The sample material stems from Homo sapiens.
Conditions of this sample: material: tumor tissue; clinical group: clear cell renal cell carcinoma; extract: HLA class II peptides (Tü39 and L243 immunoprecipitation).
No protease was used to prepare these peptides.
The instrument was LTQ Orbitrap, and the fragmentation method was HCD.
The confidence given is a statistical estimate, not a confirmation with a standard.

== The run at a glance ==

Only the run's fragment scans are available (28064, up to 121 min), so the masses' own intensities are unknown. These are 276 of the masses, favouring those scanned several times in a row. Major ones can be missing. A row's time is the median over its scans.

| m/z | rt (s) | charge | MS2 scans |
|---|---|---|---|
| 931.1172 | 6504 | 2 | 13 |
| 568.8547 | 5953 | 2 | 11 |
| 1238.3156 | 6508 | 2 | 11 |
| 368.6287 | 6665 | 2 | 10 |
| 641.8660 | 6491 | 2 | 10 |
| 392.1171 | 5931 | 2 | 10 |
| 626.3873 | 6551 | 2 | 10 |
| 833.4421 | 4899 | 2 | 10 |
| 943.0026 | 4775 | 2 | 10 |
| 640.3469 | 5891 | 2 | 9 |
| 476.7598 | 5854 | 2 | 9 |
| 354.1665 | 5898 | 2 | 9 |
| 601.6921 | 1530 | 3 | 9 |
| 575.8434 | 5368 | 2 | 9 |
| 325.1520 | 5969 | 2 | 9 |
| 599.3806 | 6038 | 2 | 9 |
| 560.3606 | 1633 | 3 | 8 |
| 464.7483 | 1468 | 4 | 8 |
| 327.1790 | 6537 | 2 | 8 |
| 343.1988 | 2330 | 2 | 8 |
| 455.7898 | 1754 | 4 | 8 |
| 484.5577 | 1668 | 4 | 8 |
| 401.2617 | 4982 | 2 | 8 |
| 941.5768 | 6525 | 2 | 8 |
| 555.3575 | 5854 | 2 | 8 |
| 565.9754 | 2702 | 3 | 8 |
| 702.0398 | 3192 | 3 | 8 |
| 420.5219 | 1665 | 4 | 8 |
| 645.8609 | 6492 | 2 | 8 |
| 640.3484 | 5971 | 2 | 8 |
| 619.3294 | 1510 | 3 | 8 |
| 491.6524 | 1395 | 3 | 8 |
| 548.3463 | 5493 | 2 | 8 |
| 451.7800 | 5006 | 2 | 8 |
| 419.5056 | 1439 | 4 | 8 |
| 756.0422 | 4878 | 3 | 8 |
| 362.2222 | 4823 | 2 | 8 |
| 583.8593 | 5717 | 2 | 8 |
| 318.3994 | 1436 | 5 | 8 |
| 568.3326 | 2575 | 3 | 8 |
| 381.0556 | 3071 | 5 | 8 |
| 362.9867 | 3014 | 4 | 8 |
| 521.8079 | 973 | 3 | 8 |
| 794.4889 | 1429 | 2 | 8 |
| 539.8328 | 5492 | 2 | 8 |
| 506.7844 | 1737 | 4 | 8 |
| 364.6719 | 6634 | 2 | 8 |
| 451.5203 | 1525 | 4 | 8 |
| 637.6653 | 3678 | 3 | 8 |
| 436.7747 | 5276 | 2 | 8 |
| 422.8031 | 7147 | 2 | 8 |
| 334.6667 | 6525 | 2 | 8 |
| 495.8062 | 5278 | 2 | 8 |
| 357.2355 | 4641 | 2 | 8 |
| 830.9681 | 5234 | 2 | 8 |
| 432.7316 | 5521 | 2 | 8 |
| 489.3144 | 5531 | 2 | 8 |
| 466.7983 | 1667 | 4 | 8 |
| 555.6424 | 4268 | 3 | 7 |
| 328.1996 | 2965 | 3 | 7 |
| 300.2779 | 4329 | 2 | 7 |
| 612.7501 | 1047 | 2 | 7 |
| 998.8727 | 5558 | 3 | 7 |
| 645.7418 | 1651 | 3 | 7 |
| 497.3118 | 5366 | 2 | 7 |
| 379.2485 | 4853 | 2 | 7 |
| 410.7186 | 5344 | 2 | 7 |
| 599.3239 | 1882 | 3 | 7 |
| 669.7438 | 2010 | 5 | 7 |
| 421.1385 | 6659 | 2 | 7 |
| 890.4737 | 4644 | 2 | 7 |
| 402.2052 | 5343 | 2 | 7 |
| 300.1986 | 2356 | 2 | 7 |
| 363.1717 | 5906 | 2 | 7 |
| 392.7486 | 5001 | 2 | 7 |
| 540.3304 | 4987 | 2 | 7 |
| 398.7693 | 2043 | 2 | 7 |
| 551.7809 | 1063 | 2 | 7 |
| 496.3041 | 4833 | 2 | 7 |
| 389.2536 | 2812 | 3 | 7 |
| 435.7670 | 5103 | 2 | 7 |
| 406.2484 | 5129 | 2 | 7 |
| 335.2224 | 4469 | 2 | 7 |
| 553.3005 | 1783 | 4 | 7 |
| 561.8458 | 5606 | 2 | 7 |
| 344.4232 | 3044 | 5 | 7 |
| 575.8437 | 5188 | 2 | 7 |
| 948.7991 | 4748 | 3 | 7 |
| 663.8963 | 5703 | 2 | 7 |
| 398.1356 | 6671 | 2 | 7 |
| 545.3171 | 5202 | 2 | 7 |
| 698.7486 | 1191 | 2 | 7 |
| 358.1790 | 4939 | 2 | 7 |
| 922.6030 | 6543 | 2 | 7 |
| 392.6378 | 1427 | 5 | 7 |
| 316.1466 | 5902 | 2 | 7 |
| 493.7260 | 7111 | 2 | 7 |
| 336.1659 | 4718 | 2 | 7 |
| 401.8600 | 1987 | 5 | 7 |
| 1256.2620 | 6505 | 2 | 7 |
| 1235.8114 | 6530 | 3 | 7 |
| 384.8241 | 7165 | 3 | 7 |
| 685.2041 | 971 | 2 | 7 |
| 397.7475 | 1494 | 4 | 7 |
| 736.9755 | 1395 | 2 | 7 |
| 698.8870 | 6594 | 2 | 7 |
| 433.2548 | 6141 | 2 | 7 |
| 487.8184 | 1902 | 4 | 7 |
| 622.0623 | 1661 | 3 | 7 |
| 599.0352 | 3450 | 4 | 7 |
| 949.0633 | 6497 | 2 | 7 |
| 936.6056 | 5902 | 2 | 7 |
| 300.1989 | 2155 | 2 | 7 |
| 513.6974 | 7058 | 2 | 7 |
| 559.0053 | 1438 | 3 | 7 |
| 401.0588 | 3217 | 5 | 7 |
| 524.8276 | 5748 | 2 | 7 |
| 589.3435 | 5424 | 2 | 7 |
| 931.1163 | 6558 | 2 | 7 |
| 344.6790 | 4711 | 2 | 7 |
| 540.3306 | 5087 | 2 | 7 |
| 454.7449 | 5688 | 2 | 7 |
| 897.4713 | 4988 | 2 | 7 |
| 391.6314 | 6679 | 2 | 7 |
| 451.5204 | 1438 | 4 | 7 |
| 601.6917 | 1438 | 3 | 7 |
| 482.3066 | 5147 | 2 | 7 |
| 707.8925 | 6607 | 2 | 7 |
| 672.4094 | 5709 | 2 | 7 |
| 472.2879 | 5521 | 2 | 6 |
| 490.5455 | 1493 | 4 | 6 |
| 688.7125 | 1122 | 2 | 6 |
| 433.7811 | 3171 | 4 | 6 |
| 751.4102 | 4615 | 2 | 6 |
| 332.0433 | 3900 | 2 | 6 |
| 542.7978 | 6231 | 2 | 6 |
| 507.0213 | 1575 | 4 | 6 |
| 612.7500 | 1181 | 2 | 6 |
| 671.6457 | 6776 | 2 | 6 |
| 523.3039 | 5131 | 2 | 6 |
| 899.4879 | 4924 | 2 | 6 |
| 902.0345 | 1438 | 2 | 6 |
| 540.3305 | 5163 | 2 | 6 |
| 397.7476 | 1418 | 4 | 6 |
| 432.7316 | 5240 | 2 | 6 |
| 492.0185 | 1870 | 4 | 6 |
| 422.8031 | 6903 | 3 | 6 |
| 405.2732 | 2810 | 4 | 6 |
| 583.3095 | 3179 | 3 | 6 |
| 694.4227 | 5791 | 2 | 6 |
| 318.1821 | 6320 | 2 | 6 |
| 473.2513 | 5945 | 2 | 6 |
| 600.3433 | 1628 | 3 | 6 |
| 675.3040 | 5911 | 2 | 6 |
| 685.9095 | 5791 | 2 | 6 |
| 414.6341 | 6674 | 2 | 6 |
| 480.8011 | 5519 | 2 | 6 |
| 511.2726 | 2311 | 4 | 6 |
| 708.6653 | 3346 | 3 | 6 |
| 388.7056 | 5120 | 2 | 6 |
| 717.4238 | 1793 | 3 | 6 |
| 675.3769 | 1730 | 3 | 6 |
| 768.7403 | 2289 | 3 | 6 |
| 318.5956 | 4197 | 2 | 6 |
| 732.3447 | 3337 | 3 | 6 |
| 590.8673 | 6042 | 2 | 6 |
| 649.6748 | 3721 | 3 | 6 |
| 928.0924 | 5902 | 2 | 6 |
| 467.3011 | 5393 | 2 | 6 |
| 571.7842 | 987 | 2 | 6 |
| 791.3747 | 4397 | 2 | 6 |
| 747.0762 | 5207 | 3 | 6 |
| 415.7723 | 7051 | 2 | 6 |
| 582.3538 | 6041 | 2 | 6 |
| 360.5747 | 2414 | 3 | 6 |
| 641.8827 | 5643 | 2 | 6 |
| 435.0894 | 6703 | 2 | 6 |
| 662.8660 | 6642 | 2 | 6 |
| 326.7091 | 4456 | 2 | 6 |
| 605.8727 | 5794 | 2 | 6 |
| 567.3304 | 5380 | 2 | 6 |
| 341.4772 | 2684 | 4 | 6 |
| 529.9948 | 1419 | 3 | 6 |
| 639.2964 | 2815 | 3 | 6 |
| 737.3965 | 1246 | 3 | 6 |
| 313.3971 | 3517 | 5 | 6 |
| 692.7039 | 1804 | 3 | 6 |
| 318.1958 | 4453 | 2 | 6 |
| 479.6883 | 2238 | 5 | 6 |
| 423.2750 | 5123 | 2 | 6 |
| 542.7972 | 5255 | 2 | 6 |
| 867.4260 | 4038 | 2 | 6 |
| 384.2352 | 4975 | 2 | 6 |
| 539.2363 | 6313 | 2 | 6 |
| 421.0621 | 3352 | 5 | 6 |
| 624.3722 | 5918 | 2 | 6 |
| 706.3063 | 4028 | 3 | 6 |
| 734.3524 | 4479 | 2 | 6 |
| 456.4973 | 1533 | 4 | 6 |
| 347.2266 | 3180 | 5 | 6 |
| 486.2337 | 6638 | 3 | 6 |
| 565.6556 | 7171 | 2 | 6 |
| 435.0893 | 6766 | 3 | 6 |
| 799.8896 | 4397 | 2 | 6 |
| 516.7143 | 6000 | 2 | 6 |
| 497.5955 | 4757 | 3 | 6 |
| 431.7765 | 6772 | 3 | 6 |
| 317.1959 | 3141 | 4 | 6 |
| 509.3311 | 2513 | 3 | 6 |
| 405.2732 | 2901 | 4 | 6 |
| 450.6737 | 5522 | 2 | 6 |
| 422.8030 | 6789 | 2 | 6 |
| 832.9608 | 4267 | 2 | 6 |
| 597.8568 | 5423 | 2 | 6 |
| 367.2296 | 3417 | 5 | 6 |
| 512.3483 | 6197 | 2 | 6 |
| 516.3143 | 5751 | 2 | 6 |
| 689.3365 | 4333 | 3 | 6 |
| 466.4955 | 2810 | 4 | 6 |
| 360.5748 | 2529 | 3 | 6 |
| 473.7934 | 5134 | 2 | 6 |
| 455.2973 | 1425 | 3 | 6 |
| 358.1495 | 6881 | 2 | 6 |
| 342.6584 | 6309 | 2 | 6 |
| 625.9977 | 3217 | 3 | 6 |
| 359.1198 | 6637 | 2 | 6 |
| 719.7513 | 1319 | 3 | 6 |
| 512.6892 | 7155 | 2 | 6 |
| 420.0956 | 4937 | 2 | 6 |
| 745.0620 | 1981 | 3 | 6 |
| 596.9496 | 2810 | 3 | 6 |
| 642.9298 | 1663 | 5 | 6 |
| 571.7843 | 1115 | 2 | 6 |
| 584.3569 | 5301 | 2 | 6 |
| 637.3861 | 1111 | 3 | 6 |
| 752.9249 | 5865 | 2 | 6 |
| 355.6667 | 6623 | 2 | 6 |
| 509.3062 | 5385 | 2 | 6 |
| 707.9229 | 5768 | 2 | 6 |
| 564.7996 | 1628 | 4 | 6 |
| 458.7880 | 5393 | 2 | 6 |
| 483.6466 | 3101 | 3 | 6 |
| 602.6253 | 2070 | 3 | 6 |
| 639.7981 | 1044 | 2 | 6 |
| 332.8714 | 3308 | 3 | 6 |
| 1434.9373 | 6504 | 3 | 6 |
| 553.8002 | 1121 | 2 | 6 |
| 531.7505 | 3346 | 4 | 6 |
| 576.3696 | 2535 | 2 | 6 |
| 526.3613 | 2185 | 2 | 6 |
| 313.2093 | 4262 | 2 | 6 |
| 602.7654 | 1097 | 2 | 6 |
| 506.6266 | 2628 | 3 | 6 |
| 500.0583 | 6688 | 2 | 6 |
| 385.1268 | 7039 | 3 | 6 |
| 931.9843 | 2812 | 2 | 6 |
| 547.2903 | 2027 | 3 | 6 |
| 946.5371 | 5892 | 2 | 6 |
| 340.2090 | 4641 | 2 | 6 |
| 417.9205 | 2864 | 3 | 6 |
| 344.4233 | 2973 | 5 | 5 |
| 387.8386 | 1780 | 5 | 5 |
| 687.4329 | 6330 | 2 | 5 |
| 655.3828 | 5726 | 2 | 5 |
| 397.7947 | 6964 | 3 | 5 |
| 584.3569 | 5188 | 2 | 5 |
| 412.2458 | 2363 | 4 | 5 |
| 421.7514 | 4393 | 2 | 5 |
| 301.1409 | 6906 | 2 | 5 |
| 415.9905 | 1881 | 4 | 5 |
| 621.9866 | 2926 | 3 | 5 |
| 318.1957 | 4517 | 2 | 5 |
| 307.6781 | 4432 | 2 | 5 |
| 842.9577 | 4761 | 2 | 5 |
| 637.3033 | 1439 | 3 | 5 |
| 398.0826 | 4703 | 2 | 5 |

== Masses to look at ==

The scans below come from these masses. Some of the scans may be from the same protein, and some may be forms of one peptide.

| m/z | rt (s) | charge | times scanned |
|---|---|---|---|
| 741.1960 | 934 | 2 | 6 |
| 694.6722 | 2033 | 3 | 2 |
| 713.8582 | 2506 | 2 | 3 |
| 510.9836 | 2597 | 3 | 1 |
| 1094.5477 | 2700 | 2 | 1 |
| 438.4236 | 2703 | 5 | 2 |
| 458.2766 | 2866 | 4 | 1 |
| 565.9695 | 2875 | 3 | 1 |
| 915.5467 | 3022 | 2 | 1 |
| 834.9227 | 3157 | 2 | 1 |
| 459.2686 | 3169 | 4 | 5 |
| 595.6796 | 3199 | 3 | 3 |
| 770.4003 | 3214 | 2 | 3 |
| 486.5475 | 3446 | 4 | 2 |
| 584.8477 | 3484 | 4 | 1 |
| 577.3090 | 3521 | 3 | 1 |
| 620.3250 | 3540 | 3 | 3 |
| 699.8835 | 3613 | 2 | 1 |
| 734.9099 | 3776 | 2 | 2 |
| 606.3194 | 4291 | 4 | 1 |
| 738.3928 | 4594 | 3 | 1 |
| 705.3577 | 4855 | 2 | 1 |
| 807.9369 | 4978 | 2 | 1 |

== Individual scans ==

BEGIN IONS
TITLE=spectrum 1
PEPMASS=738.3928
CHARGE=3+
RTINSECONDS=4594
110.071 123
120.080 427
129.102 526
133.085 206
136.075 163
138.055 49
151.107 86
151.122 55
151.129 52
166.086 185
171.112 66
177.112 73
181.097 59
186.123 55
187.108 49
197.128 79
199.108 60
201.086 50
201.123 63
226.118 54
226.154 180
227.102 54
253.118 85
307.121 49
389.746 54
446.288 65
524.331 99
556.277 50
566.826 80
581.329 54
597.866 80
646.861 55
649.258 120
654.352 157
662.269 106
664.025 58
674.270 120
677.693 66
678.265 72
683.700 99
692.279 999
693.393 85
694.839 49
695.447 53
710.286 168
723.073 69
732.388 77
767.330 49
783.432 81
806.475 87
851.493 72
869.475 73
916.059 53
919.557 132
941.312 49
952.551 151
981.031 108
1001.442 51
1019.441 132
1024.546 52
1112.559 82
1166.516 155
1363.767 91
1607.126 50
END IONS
Matched peaks: 110.071 (imm. H), 120.080 (imm. F), 166.086 (y1), 197.128 (a2), 253.118 (y2), 524.331 (b9²⁺), 597.866 (b10²⁺), 649.258 (y6), 693.393 (b6), 695.447 (internal PKKDII), 732.388 (prec-H2O³⁺), 806.475 (b7), 851.493 (b14²⁺), 919.557 (b8), 981.031 (b17²⁺), 1001.442 (y9-H2O), 1019.441 (y9), 1024.546 (b18²⁺), 1166.516 (y10)
Suggested sequence: [-17.0265]-QLPKKDIIKFLQEHGSDSF (very strong, 99%)

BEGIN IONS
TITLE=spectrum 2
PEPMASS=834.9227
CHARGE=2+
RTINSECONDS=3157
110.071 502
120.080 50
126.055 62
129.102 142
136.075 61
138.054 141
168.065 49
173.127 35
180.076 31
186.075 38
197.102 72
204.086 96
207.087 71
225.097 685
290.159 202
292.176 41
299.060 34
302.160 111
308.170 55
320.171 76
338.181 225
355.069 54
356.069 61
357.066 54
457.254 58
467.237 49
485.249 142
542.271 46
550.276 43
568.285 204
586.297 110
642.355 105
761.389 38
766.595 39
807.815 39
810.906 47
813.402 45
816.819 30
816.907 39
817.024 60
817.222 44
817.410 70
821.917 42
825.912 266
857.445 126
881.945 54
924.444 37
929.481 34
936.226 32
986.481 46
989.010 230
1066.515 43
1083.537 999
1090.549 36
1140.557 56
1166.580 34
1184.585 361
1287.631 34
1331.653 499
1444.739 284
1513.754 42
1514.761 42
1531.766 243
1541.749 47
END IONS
Matched peaks: 110.071 (imm. H), 120.080 (imm. F), 197.102 (a2), 207.087 (b2-H2O), 225.097 (b2), 320.171 (b3-H2O), 338.181 (b3), 457.254 (a4), 467.237 (b4-H2O), 485.249 (b4), 542.271 (y10²⁺), 568.285 (b5-H2O), 586.297 (b5), 642.355 (y6), 761.389 (b14²⁺), 825.912 (prec-H2O²⁺), 857.445 (y8), 986.481 (y9), 1066.515 (y10-NH3), 1083.537 (y10), 1166.580 (y11-H2O), 1184.585 (y11), 1331.653 (y12), 1444.739 (y13), 1513.754 (y14-H2O), 1514.761 (y14-H2O M+1), 1531.766 (y14)
Suggested sequence: HSIFTPETNPRAGLE (very strong, 99%)

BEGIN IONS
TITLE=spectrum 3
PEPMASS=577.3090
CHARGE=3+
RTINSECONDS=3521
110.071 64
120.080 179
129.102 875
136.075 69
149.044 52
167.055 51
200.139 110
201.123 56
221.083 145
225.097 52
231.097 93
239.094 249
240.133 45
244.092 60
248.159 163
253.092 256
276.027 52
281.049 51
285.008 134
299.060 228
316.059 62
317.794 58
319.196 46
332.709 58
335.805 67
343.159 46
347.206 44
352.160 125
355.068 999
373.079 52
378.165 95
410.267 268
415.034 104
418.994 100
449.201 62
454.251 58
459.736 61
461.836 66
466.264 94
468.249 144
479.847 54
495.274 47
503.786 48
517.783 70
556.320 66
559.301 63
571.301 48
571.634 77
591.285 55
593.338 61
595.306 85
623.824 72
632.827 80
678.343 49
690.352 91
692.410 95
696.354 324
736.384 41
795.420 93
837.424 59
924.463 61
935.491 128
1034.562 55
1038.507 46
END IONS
Matched peaks: 110.071 (imm. H), 120.080 (imm. F), 225.097 (a2), 248.159 (y2), 253.092 (b2), 319.196 (y3), 343.159 (internal VNE), 347.206 (internal FAK), 352.160 (b3), 378.165 (internal TEF), 449.201 (internal TEFA), 459.736 (b8-NH3²⁺), 466.264 (y4), 468.249 (b8²⁺), 517.783 (b9²⁺), 559.301 (b10-H2O²⁺), 571.301 (prec-H2O³⁺), 571.634 (prec-NH3³⁺), 593.338 (b5), 595.306 (y5), 623.824 (b11-H2O²⁺), 632.827 (b11²⁺), 678.343 (y6-H2O), 692.410 (b6), 696.354 (y6), 795.420 (y7), 924.463 (y8), 935.491 (b8), 1034.562 (b9), 1038.507 (y9)
Suggested sequence: DHVKLVNEVTEFAKT (very strong, 99%)

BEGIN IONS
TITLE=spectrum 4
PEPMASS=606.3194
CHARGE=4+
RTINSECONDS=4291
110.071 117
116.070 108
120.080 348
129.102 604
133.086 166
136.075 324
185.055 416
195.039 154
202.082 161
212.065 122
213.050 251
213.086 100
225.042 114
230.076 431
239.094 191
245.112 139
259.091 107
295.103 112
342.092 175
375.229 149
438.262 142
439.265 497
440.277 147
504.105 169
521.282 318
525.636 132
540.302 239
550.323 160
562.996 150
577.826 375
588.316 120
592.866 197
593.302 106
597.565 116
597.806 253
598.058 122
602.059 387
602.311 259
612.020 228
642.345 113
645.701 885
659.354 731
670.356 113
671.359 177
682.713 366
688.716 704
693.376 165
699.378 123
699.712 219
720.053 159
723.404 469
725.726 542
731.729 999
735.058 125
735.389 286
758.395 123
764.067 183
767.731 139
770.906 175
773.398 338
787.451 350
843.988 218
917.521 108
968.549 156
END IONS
Matched peaks: 110.071 (imm. H), 116.070 (y1), 120.080 (imm. F), 136.075 (imm. Y), 202.082 (a2), 212.065 (b2-H2O), 213.050 (b2-NH3), 230.076 (b2), 259.091 (internal EE), 342.092 (b3-NH3), 375.229 (y6²⁺), 521.282 (y8²⁺), 562.996 (y13³⁺), 577.826 (y9²⁺), 602.059 (prec-NH3⁴⁺), 602.311 (prec-NH3⁴⁺ M+1), 612.020 (y14³⁺), 645.701 (y15³⁺), 659.354 (y10²⁺), 688.716 (y16³⁺), 723.404 (y11²⁺), 731.729 (y17³⁺), 787.451 (y12²⁺), 843.988 (y13²⁺), 917.521 (y14²⁺)
Suggested sequence: DNEETFLKKYLYEIARRHP (very strong, 99%)

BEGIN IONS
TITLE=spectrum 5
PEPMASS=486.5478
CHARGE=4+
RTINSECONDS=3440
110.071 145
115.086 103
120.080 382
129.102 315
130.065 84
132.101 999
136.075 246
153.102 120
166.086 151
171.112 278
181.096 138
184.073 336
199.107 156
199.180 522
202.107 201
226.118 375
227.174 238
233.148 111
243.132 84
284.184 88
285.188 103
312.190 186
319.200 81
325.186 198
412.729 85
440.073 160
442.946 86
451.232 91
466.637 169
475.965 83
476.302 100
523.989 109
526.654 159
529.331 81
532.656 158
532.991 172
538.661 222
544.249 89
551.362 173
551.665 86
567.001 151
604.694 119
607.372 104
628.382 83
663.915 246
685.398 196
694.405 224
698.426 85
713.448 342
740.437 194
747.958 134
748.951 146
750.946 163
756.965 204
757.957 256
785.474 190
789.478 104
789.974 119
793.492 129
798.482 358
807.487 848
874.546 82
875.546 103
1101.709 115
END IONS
Matched peaks: 132.101 (y1), 136.075 (imm. Y), 171.112 (internal TP-CO), 181.096 (internal TP-H2O), 199.107 (internal TP), 199.180 (a2), 226.118 (internal PQ), 227.174 (b2), 233.148 (y2), 312.190 (y3-H2O), 325.186 (internal VPQ), 442.946 (b11³⁺), 475.965 (b12³⁺), 476.302 (b12³⁺ M+1), 538.661 (b14³⁺), 551.362 (b9²⁺), 604.694 (b16³⁺), 628.382 (b5-NH3), 663.915 (b11²⁺), 713.448 (b12²⁺), 747.958 (b13-H2O²⁺), 756.965 (b13²⁺), 798.482 (b14-H2O²⁺), 807.487 (b14²⁺), 874.546 (b7), 1101.709 (b9)
Suggested sequence: LLVRYTKKVPQVSTPTL (very strong, 99%)

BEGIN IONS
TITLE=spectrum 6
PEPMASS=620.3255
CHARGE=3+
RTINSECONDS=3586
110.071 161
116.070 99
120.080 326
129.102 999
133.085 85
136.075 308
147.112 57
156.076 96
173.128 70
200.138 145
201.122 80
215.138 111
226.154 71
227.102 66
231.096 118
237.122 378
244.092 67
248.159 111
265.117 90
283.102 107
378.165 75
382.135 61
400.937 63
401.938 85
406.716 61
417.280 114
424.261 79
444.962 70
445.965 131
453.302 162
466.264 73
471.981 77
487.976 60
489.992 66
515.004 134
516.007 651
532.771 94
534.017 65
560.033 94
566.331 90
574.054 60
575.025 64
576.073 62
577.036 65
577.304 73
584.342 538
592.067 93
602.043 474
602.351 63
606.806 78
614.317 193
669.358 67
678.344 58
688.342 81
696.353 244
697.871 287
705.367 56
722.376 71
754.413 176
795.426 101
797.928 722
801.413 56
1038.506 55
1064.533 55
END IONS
Against scan 3, the neutral mass is about 129.05 Da heavier. The peaks in common include scan 3's y2, y4, y6, y7 and y9. Shifted by that mass, divided by the ion's charge: that scan's b2 to 382.135 (b3 here), b5 to 722.376 (b6 here), b8 to 1064.533 (b9 here), b8²⁺ to 532.771 (b9²⁺ here).
Matched peaks: 110.071 (imm. H), 116.070 (y2-NH3²⁺), 120.080 (imm. F), 248.159 (y2), 382.135 (b3), 466.264 (y4), 532.771 (b9²⁺), 577.304 (y15³⁺), 614.317 (prec-H2O³⁺), 678.344 (y6-H2O), 688.342 (b12-H2O²⁺), 696.353 (y6), 722.376 (b6), 795.426 (y7), 1038.506 (y9), 1064.533 (b9)
Suggested sequence: EDHVKLVNEVTEFAKT (strong, 90%)

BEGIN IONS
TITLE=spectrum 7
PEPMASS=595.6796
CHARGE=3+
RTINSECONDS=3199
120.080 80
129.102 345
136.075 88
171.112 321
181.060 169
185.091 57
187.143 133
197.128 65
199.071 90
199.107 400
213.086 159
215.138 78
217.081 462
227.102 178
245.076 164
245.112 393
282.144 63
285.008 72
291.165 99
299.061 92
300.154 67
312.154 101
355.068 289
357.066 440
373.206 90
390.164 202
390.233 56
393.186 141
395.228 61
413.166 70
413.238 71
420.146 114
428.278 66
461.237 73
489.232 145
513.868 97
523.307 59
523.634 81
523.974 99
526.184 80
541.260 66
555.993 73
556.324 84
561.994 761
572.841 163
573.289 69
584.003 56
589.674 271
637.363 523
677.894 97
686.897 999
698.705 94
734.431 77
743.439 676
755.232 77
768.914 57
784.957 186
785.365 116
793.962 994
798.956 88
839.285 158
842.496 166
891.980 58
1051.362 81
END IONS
Matched peaks: 129.102 (y1-H2O), 171.112 (a2), 187.143 (internal TL-CO), 197.128 (internal TL-H2O), 199.107 (b2), 215.138 (internal TL), 282.144 (b3-H2O), 291.165 (y3), 300.154 (b3), 373.206 (y4-NH3), 390.233 (y4), 395.228 (b4-H2O), 413.238 (b4), 523.307 (y10²⁺), 561.994 (y16³⁺), 572.841 (y11²⁺), 589.674 (prec-H2O³⁺), 637.363 (y12²⁺), 677.894 (y13-H2O²⁺), 686.897 (y13²⁺), 734.431 (y14-H2O²⁺), 743.439 (y14²⁺), 784.957 (y15-H2O²⁺), 793.962 (y15²⁺), 842.496 (y16²⁺)
Suggested sequence: TPTLVEVSRNLGKVGSK (very strong, 99%)

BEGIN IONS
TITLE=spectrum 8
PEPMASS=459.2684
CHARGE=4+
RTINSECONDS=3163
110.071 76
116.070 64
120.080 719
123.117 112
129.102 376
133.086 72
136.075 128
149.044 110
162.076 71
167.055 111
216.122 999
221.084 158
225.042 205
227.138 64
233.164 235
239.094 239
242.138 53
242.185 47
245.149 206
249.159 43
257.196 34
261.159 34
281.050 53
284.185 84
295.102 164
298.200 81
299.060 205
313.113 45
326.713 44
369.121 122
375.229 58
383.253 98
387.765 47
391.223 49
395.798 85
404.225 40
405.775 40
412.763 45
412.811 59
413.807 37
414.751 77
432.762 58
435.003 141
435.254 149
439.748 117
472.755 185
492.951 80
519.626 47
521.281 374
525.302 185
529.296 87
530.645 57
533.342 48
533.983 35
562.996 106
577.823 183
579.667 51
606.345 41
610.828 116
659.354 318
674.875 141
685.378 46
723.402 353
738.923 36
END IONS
Against scan 4, this peptide measures about 588.20 Da lighter. Recurring here: that scan's y1, y6²⁺, y8²⁺, y9²⁺, y10²⁺, y11²⁺ and y13³⁺.
Matched peaks: 110.071 (imm. H), 116.070 (y1), 120.080 (imm. F), 136.075 (imm. Y), 233.164 (a2), 261.159 (b2), 375.229 (y6²⁺), 439.748 (y7²⁺), 521.281 (y8²⁺), 525.302 (y12³⁺), 533.342 (internal LKKY), 562.996 (y13³⁺), 577.823 (y9²⁺), 659.354 (y10²⁺), 723.402 (y11²⁺)
Suggested sequence: FLKKYLYEIARRHP (very strong, 99%)

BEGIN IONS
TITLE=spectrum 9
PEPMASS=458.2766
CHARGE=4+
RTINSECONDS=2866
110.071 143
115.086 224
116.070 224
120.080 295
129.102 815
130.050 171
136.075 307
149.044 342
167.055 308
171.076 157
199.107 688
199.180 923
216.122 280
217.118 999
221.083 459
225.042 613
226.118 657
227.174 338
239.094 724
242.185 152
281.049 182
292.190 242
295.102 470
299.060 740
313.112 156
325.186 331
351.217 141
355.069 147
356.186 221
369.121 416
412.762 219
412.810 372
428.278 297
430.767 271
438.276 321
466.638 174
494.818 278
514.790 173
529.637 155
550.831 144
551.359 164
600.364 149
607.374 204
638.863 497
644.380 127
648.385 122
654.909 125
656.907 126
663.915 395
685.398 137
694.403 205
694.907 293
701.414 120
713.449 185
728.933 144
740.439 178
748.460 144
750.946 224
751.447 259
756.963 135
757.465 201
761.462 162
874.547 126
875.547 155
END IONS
Compared with scan 5, the neutral mass is about 113.08 Da lighter. Shared peaks include scan 5's b2, b7, b9²⁺, b11²⁺, b12²⁺ and b13²⁺.
Matched peaks: 136.075 (imm. Y), 199.107 (y2-H2O), 199.180 (a2), 217.118 (y2), 227.174 (b2), 292.190 (b7³⁺), 325.186 (internal VPQ), 551.359 (b9²⁺), 654.909 (b11-H2O²⁺), 663.915 (b11²⁺), 713.449 (b12²⁺), 756.963 (b13²⁺), 757.465 (b13²⁺ M+1), 874.547 (b7)
Suggested sequence: LLVRYTKKVPQVSTPT (strong, 90%)

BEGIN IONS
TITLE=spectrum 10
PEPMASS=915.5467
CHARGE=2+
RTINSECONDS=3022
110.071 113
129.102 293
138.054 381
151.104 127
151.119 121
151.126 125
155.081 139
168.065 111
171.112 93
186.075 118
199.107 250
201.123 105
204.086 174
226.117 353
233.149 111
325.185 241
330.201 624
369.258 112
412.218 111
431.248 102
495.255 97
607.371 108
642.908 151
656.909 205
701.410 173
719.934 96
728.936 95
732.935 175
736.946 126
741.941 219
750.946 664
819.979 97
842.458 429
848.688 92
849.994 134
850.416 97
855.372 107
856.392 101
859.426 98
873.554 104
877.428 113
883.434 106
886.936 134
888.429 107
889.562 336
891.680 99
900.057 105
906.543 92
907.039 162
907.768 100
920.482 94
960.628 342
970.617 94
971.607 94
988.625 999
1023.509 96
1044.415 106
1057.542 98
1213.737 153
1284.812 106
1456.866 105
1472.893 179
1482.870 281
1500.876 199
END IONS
Against scan 5, this peptide measures about 113.08 Da lighter. The peaks in common include that scan's y2. Shifted by that mass, divided by the ion's charge: that scan's b9 to 988.625 (b8 here), b11²⁺ to 607.371 (b10²⁺ here), b12²⁺ to 656.909 (b11²⁺ here), b14²⁺ to 750.946 (b13²⁺ here).
Matched peaks: 171.112 (internal TP-CO), 199.107 (internal TP), 226.117 (internal PQ), 233.149 (y2), 325.185 (internal VPQ), 330.201 (y3), 369.258 (b3), 412.218 (internal PQVS), 431.248 (y4), 607.371 (b10²⁺), 656.909 (b11²⁺), 741.941 (b13-H2O²⁺), 750.946 (b13²⁺), 842.458 (y8), 849.994 (b15²⁺), 889.562 (b7), 906.543 (prec-H2O²⁺), 907.039 (prec-H2O²⁺ M+1), 960.628 (a8), 970.617 (b8-H2O), 971.607 (b8-NH3), 988.625 (b8), 1213.737 (b10), 1472.893 (a13), 1482.870 (b13-H2O), 1500.876 (b13)
Suggested sequence: LVRYTKKVPQVSTPTL (very strong, 99%)

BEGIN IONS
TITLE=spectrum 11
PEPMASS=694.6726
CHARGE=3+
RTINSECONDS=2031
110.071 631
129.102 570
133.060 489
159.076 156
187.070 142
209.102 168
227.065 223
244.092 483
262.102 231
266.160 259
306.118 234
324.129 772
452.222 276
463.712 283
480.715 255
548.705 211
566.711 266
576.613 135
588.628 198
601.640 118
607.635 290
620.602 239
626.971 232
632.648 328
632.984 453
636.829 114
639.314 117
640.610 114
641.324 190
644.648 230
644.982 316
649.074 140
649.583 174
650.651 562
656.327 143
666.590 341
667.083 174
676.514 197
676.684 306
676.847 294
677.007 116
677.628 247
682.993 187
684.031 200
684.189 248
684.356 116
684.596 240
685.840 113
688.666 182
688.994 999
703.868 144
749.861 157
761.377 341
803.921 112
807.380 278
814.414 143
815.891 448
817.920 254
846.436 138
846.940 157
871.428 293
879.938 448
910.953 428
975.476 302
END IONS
Matched peaks: 110.071 (imm. H), 133.060 (y1), 159.076 (a2), 187.070 (b2), 209.102 (internal AH), 244.092 (y2-H2O), 262.102 (y2), 266.160 (internal HK), 306.118 (b3-H2O), 324.129 (b3), 452.222 (b4), 632.648 (y16³⁺), 632.984 (y16³⁺ M+1), 656.327 (y17³⁺), 688.666 (prec-H2O³⁺), 688.994 (prec-NH3³⁺), 703.868 (b12²⁺), 761.377 (b13²⁺), 807.380 (y14-NH3²⁺), 815.891 (y14²⁺), 817.920 (b14²⁺), 846.436 (b15²⁺), 846.940 (b15²⁺ M+1), 871.428 (y15-NH3²⁺), 879.938 (y15²⁺), 910.953 (b16²⁺)
Suggested sequence: DAHKSEVAHRFKDLGEEN (very strong, 99%)

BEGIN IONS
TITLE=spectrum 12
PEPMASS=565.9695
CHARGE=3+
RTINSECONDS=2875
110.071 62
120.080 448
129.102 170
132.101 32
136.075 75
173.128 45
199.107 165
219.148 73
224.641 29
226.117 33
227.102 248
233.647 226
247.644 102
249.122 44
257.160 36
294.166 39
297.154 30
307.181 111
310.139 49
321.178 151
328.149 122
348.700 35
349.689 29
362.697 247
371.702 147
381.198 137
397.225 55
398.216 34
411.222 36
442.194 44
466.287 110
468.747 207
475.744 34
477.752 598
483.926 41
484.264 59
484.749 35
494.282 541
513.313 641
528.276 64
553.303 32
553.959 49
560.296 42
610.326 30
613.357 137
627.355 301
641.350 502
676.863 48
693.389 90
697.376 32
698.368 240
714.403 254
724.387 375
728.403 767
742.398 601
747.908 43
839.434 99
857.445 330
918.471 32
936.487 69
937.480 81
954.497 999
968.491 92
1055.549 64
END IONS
Matched peaks: 110.071 (imm. H), 120.080 (imm. F), 132.101 (y1), 199.107 (internal TP), 227.102 (internal PE), 247.644 (b4²⁺), 249.122 (internal FT), 257.160 (y5²⁺), 294.166 (b2), 310.139 (internal TPE-H2O), 321.178 (b5²⁺), 328.149 (internal TPE), 362.697 (b6-H2O²⁺), 371.702 (b6²⁺), 381.198 (b3), 411.222 (b7-H2O²⁺), 442.194 (internal PETN), 466.287 (a4), 468.747 (y9-H2O²⁺), 475.744 (b8-H2O²⁺), 477.752 (y9²⁺), 484.749 (b8²⁺), 494.282 (b4), 513.313 (y5), 528.276 (y10²⁺), 560.296 (prec-NH3³⁺), 610.326 (y6-NH3), 613.357 (a5), 627.355 (y6), 641.350 (b5), 714.403 (a6), 724.387 (b6-H2O), 728.403 (y7), 742.398 (b6), 839.434 (y8-H2O), 857.445 (y8), 936.487 (y9-H2O), 937.480 (y9-NH3), 954.497 (y9), 968.491 (b8), 1055.549 (y10)
Suggested sequence: RHSIFTPETNPRAGL (very strong, 99%)

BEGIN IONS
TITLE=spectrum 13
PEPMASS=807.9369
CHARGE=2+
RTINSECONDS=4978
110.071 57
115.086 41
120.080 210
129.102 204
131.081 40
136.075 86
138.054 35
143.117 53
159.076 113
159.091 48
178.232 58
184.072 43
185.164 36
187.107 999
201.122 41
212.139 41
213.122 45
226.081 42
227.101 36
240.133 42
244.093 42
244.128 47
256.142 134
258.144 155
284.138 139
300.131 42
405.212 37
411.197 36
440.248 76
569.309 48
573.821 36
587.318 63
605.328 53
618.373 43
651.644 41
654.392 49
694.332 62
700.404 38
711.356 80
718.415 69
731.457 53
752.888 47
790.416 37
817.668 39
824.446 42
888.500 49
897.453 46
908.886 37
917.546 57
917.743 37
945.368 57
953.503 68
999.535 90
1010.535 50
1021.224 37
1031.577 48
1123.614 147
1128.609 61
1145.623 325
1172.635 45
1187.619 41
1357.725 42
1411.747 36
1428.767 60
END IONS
Matched peaks: 120.080 (imm. F), 131.081 (a2), 159.076 (b2), 159.091 (imm. W), 187.107 (y2), 201.122 (internal SL), 240.133 (b3-H2O), 256.142 (internal PW-CO), 258.144 (b3), 284.138 (internal PW), 300.131 (internal ANN), 405.212 (b4), 587.318 (b6-H2O), 605.328 (b6), 700.404 (b7-H2O), 718.415 (b7), 897.453 (y8), 917.546 (b9), 1010.535 (y9), 1031.577 (b10), 1123.614 (y10), 1128.609 (b11-NH3), 1145.623 (b11), 1357.725 (y12), 1411.747 (b13-NH3), 1428.767 (b13)
Suggested sequence: SAVFSLLKANNPWPA (very strong, 99%)

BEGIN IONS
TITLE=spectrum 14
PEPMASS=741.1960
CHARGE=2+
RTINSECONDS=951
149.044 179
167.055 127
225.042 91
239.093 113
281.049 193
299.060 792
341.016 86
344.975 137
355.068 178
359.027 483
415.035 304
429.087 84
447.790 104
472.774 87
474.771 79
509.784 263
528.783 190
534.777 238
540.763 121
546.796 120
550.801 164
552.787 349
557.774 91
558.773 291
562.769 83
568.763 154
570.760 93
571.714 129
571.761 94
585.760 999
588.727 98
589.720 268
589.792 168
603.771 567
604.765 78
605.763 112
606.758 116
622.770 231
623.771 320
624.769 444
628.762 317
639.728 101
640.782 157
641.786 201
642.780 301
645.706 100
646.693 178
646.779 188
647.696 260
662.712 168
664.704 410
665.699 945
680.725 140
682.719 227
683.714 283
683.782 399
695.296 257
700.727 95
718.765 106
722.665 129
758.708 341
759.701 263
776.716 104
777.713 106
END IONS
Matched peaks: no assignments
Suggested sequence: unknown

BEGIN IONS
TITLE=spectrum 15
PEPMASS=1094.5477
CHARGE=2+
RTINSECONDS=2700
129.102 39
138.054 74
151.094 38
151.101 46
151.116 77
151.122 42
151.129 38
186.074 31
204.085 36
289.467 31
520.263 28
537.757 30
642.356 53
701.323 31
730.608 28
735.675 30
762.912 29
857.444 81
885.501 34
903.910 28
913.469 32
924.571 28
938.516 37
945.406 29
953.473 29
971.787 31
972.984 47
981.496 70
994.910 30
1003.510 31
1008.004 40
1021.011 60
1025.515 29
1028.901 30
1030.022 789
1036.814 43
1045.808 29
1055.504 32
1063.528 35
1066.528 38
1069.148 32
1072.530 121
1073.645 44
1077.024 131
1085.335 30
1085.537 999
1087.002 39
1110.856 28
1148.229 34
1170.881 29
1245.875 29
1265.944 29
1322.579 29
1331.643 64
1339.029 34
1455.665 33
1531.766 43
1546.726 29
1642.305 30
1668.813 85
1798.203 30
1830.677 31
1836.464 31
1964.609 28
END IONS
Relative to scan 2, this peptide measures about 519.25 Da heavier. Recurring here: scan 2's y6 and y14. Moved by the same mass, divided by the ion's charge: that scan's b3 to 857.444 (b7 here), b14²⁺ to 1021.011 (b18²⁺ here).
Matched peaks: 520.263 (b4), 642.356 (y6), 857.444 (b7), 972.984 (y17-NH3²⁺), 981.496 (y17²⁺), 1021.011 (b18²⁺), 1030.022 (y18²⁺), 1066.528 (y10-NH3), 1085.537 (prec-H2O²⁺), 1331.643 (b11), 1531.766 (y14), 1546.726 (b13), 1668.813 (y15)
Suggested sequence: EPHRHSIFTPETNPRAGLE (strong, 90%)

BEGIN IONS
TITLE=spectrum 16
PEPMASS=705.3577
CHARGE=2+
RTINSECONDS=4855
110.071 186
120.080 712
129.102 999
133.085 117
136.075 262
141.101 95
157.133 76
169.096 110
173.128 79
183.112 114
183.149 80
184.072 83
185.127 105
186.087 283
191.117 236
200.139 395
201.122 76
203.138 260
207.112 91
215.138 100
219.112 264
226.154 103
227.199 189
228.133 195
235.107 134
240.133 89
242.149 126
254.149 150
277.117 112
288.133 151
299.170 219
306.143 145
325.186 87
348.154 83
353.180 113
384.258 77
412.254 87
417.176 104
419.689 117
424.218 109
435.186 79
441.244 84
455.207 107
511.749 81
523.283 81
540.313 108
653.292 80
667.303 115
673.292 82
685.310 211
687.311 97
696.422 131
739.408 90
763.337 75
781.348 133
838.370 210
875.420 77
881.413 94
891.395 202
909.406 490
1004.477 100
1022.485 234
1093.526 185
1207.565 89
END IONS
Matched peaks: 120.080 (imm. F), 185.127 (y2-H2O), 191.117 (a2), 203.138 (y2), 219.112 (b2), 242.149 (internal GAL), 288.133 (b3-H2O), 299.170 (y3-H2O), 306.143 (b3), 348.154 (internal FEA), 412.254 (internal LANI), 435.186 (internal ASFE), 653.292 (b6), 763.337 (b7-H2O), 781.348 (b7), 838.370 (b8), 881.413 (a9), 891.395 (b9-H2O), 909.406 (b9), 1004.477 (b10-H2O), 1022.485 (b10), 1093.526 (b11), 1207.565 (b12)
Suggested sequence: FASFEAQGALANIA (strong, 95%)

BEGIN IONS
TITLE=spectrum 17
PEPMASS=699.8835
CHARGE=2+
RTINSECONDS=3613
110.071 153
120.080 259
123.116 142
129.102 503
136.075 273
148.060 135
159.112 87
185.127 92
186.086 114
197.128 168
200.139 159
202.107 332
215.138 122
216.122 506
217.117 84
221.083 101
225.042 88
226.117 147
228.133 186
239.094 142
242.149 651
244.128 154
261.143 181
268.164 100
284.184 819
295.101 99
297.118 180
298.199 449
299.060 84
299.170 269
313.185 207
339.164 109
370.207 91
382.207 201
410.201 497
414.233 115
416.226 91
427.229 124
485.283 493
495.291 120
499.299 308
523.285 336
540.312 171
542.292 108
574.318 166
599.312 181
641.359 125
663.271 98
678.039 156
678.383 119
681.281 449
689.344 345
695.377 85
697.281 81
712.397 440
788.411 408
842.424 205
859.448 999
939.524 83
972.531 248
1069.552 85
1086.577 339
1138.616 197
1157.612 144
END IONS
Matched peaks: 148.060 (y1), 242.149 (b3), 261.143 (y2), 299.170 (internal LAN), 313.185 (b4), 370.207 (internal ALAN), 410.201 (b5-NH3), 414.233 (internal AVDK), 427.229 (b5), 523.285 (b6-NH3), 540.312 (b6), 574.318 (y5), 689.344 (y6), 788.411 (y7), 842.424 (y8-NH3), 859.448 (y8), 972.531 (y9), 1069.552 (y10-NH3), 1086.577 (y10), 1138.616 (b12), 1157.612 (y11)
Suggested sequence: GALANIAVDKANLE (very strong, 99%)

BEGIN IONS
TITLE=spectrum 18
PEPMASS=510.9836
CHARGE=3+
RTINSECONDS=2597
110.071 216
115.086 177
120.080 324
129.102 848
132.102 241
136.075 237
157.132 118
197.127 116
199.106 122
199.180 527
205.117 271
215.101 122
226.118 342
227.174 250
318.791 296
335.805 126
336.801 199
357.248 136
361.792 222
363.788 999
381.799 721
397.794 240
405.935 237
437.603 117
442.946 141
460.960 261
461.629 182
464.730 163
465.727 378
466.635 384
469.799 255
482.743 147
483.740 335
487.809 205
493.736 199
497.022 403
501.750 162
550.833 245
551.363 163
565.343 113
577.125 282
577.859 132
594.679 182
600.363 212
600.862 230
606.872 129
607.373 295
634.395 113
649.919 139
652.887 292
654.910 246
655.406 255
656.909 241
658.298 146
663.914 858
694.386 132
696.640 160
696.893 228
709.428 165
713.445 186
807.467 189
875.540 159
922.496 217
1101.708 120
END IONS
Compared with scan 9, the neutral mass is about 299.15 Da lighter. Shared peaks include scan 9's b2, b9²⁺, b11²⁺ and b12²⁺.
Matched peaks: 136.075 (imm. Y), 199.180 (a2), 205.117 (y2), 227.174 (b2), 551.363 (b9²⁺), 652.887 (y11²⁺), 654.910 (b11-H2O²⁺), 655.406 (b11-NH3²⁺), 663.914 (b11²⁺), 709.428 (y12²⁺), 713.445 (b12²⁺), 1101.708 (b9)
Suggested sequence: LLVRYTKKVPQVS (strong, 90%)

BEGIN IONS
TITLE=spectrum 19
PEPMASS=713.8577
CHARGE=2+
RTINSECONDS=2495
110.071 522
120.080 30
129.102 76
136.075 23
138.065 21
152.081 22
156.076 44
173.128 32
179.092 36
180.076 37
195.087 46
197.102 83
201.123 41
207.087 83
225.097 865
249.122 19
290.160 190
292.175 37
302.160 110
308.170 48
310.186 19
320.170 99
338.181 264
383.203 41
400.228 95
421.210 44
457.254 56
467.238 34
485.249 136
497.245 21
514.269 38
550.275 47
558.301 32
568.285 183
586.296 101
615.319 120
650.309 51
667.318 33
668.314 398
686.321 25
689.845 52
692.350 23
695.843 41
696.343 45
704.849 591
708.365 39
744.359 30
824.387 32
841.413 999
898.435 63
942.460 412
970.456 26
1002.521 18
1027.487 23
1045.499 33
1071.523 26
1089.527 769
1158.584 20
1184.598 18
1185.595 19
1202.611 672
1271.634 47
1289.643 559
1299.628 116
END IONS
Compared with scan 2, this peptide measures about 242.13 Da lighter. Shared peaks include that scan's b2, b3, b4 and b5. Shifted by that mass, divided by the ion's charge: that scan's y6 to 400.228 (y4 here), y8 to 615.319 (y6 here), y9 to 744.359 (y7 here), y10 to 841.413 (y8 here), y10²⁺ to 421.210 (y8²⁺ here).
Matched peaks: 110.071 (imm. H), 120.080 (imm. F), 173.128 (internal SI-CO), 197.102 (a2), 201.123 (internal SI), 207.087 (b2-H2O), 225.097 (b2), 249.122 (internal FT), 310.186 (a3), 320.170 (b3-H2O), 338.181 (b3), 383.203 (y4-NH3), 400.228 (y4), 421.210 (y8²⁺), 457.254 (a4), 467.238 (b4-H2O), 485.249 (b4), 497.245 (y5-NH3), 514.269 (y5), 558.301 (a5), 568.285 (b5-H2O), 586.296 (b5), 615.319 (y6), 704.849 (prec-H2O²⁺), 744.359 (y7), 824.387 (y8-NH3), 841.413 (y8), 942.460 (y9), 1027.487 (b9), 1071.523 (y10-H2O), 1089.527 (y10), 1184.598 (y11-H2O), 1185.595 (y11-NH3), 1202.611 (y11), 1271.634 (y12-H2O), 1289.643 (y12)
Suggested sequence: HSIFTPETNPRAG (very strong, 99%)

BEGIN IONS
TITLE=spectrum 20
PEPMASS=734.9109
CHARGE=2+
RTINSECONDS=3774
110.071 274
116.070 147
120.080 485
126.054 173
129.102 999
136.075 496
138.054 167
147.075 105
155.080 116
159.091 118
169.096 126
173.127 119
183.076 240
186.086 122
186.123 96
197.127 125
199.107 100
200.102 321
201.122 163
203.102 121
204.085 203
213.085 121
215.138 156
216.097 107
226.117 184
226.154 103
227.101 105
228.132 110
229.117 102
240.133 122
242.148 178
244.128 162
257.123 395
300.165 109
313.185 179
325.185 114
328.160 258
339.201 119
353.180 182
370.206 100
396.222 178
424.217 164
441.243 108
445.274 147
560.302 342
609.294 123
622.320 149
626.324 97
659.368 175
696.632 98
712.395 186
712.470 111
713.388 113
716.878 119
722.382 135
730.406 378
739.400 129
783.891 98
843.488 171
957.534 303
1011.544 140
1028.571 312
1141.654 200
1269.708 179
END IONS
Matched peaks: 183.076 (b2-NH3), 200.102 (b2), 228.132 (y2-H2O), 229.117 (y2-NH3), 242.148 (internal GAL), 257.123 (b3), 300.165 (a4), 313.185 (internal GALA), 328.160 (b4), 370.206 (internal QGAL), 424.217 (b5-NH3), 441.243 (b5), 445.274 (y4), 560.302 (y5), 609.294 (b7-NH3), 626.324 (b7), 659.368 (y6), 712.395 (y7-H2O), 722.382 (b8-NH3), 730.406 (y7), 739.400 (b8), 843.488 (y8), 957.534 (y9), 1011.544 (y10-NH3), 1028.571 (y10), 1141.654 (y11), 1269.708 (y13)
Suggested sequence: AQGALANIAVDKANL (very strong, 99%)

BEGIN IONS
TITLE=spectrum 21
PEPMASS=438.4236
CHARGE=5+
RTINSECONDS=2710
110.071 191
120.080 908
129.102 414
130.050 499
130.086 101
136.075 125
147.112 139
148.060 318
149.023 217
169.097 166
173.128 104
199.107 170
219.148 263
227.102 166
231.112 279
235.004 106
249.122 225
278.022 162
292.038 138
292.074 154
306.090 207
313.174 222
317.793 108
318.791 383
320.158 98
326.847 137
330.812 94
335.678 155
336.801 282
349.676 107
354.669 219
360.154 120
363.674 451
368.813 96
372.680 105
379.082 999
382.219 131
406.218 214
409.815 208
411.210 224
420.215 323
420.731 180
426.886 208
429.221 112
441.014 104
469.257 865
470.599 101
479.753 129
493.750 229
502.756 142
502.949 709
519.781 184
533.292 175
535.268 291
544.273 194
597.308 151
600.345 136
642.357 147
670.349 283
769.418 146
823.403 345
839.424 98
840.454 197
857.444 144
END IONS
Matched peaks: 110.071 (imm. H), 120.080 (imm. F), 130.050 (y1-H2O), 148.060 (y1), 199.107 (a2), 227.102 (b2), 320.158 (b5-H2O²⁺), 363.674 (b6-H2O²⁺), 372.680 (b6²⁺), 382.219 (internal PRAG), 420.215 (b7-H2O²⁺), 429.221 (b7²⁺), 493.750 (y9²⁺), 502.756 (b8²⁺), 544.273 (b9-H2O²⁺), 642.357 (y6), 839.424 (b7-H2O), 857.444 (b7)
Suggested sequence: EPHRHSIFTPETNPRAGLE (strong, 90%)

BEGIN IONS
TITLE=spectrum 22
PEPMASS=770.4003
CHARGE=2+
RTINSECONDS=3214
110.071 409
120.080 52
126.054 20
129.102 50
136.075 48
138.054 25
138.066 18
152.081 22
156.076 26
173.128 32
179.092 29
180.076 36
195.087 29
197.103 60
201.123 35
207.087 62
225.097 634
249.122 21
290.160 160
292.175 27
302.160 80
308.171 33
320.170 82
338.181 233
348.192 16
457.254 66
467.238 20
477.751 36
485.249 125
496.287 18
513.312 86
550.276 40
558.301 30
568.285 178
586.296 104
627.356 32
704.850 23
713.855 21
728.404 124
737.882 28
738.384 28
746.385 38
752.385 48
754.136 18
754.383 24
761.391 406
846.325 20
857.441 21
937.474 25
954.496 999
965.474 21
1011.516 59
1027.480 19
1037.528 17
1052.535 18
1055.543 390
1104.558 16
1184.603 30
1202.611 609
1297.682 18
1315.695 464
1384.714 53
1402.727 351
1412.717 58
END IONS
Relative to scan 19, the neutral mass is about 113.09 Da heavier. Recurring here: that scan's b2, b3, b4, b5 and b9. Shifted by that mass: scan 19's y4 to 513.312 (y5 here), y5 to 627.356 (y6 here), y6 to 728.404 (y7 here), y7 to 857.441 (y8 here), y8 to 954.496 (y9 here).
Matched peaks: 110.071 (imm. H), 120.080 (imm. F), 173.128 (internal SI-CO), 197.103 (a2), 201.123 (internal SI), 207.087 (b2-H2O), 225.097 (b2), 249.122 (internal FT), 320.170 (b3-H2O), 338.181 (b3), 348.192 (internal SIF), 457.254 (a4), 467.238 (b4-H2O), 477.751 (y9²⁺), 485.249 (b4), 496.287 (y5-NH3), 513.312 (y5), 558.301 (a5), 568.285 (b5-H2O), 586.296 (b5), 627.356 (y6), 704.850 (b13²⁺), 728.404 (y7), 761.391 (prec-H2O²⁺), 857.441 (y8), 937.474 (y9-NH3), 954.496 (y9), 1027.480 (b9), 1037.528 (y10-H2O), 1055.543 (y10), 1184.603 (y11-H2O), 1202.611 (y11), 1297.682 (y12-H2O), 1315.695 (y12), 1384.714 (y13-H2O), 1402.727 (y13)
Suggested sequence: HSIFTPETNPRAGL (very strong, 99%)

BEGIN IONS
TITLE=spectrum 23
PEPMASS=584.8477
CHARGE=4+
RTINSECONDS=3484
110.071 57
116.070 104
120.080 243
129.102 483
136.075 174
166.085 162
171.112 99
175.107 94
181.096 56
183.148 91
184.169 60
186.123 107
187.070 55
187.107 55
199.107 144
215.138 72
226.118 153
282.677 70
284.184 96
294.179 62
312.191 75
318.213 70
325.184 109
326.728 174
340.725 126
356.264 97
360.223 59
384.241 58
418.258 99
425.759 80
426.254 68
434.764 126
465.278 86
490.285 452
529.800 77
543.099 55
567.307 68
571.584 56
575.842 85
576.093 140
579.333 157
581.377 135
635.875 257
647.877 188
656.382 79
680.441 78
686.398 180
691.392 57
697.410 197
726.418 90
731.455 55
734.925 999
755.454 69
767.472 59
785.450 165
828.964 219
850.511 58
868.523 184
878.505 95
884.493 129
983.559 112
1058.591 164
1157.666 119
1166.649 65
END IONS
Matched peaks: 129.102 (b2²⁺), 171.112 (internal LG), 175.107 (y2), 181.096 (internal TP-H2O), 186.123 (internal GK), 187.107 (internal VS), 199.107 (internal TP), 215.138 (internal TL), 226.118 (internal PQ), 282.677 (b5-NH3²⁺), 294.179 (y6²⁺), 312.191 (internal PTL), 325.184 (internal VPQ), 340.725 (b6²⁺), 356.264 (b3), 360.223 (y4), 384.241 (b7²⁺), 425.759 (b8-H2O²⁺), 426.254 (b8-NH3²⁺), 434.764 (b8²⁺), 465.278 (y9²⁺), 490.285 (y14³⁺), 529.800 (y10²⁺), 579.333 (y11²⁺), 581.377 (b5), 635.875 (y12²⁺), 680.441 (b6), 686.398 (y13²⁺), 726.418 (y7-NH3), 734.925 (y14²⁺), 767.472 (b7), 785.450 (y15²⁺), 828.964 (y16²⁺), 850.511 (b8-H2O), 868.523 (b8), 878.505 (y17²⁺), 1058.591 (y10), 1157.666 (y11)
Suggested sequence: KKVPQVSTPTLVEVSRNLGKVG (very strong, 99%)

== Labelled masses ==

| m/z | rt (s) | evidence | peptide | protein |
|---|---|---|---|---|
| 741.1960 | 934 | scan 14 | unknown | - |
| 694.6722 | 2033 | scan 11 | DAHKSEVAHRFKDLGEEN | ALB |
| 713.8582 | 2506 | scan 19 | HSIFTPETNPRAG | PLG |
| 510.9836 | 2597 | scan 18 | LLVRYTKKVPQVS | ALB |
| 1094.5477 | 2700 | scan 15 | EPHRHSIFTPETNPRAGLE | PLG |
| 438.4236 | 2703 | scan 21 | EPHRHSIFTPETNPRAGLE | PLG |
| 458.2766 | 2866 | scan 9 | LLVRYTKKVPQVSTPT | ALB |
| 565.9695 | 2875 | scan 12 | RHSIFTPETNPRAGL | PLG |
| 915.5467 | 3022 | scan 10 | LVRYTKKVPQVSTPTL | ALB |
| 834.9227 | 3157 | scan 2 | HSIFTPETNPRAGLE | PLG |
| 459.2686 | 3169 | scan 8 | FLKKYLYEIARRHP | ALB |
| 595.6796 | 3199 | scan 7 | TPTLVEVSRNLGKVGSK | ALB |
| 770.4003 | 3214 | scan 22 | HSIFTPETNPRAGL | PLG |
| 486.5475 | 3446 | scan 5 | LLVRYTKKVPQVSTPTL | ALB |
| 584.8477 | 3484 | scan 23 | KKVPQVSTPTLVEVSRNLGKVG | ALB |
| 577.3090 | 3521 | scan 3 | DHVKLVNEVTEFAKT | ALB |
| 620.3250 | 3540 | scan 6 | EDHVKLVNEVTEFAKT | ALB |
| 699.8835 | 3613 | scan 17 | GALANIAVDKANLE | HLA-DRA |
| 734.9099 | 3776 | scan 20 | AQGALANIAVDKANL | HLA-DRA |
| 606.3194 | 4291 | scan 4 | DNEETFLKKYLYEIARRHP | ALB |
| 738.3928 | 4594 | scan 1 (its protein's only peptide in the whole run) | [-17.0265]-QLPKKDIIKFLQEHGSDSF | FKBP3 (rests on one peptide) |
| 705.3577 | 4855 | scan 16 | FASFEAQGALANIA | HLA-DRA |
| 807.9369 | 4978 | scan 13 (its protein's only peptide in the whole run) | SAVFSLLKANNPWPA | INHBE (rests on one peptide) |

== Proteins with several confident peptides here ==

- Scans 2, 12, 15, 19, 21 and 22: 5 peptides of Plasminogen (PLG, P00747). These scans cover residues 509-527 of its 810 residues.
- Scans 3, 4, 5, 6, 7, 8, 9, 10, 11, 18 and 23: 11 peptides of Albumin (ALB, P02768). These scans cover residues 25-42, 61-76, 153-171 and 431-460 of its 609 residues.
- Scans 16, 17 and 20: 3 peptides of HLA class II histocompatibility antigen, DR alpha chain (HLA-DRA, P01903). These scans cover residues 76-96 of its 254 residues.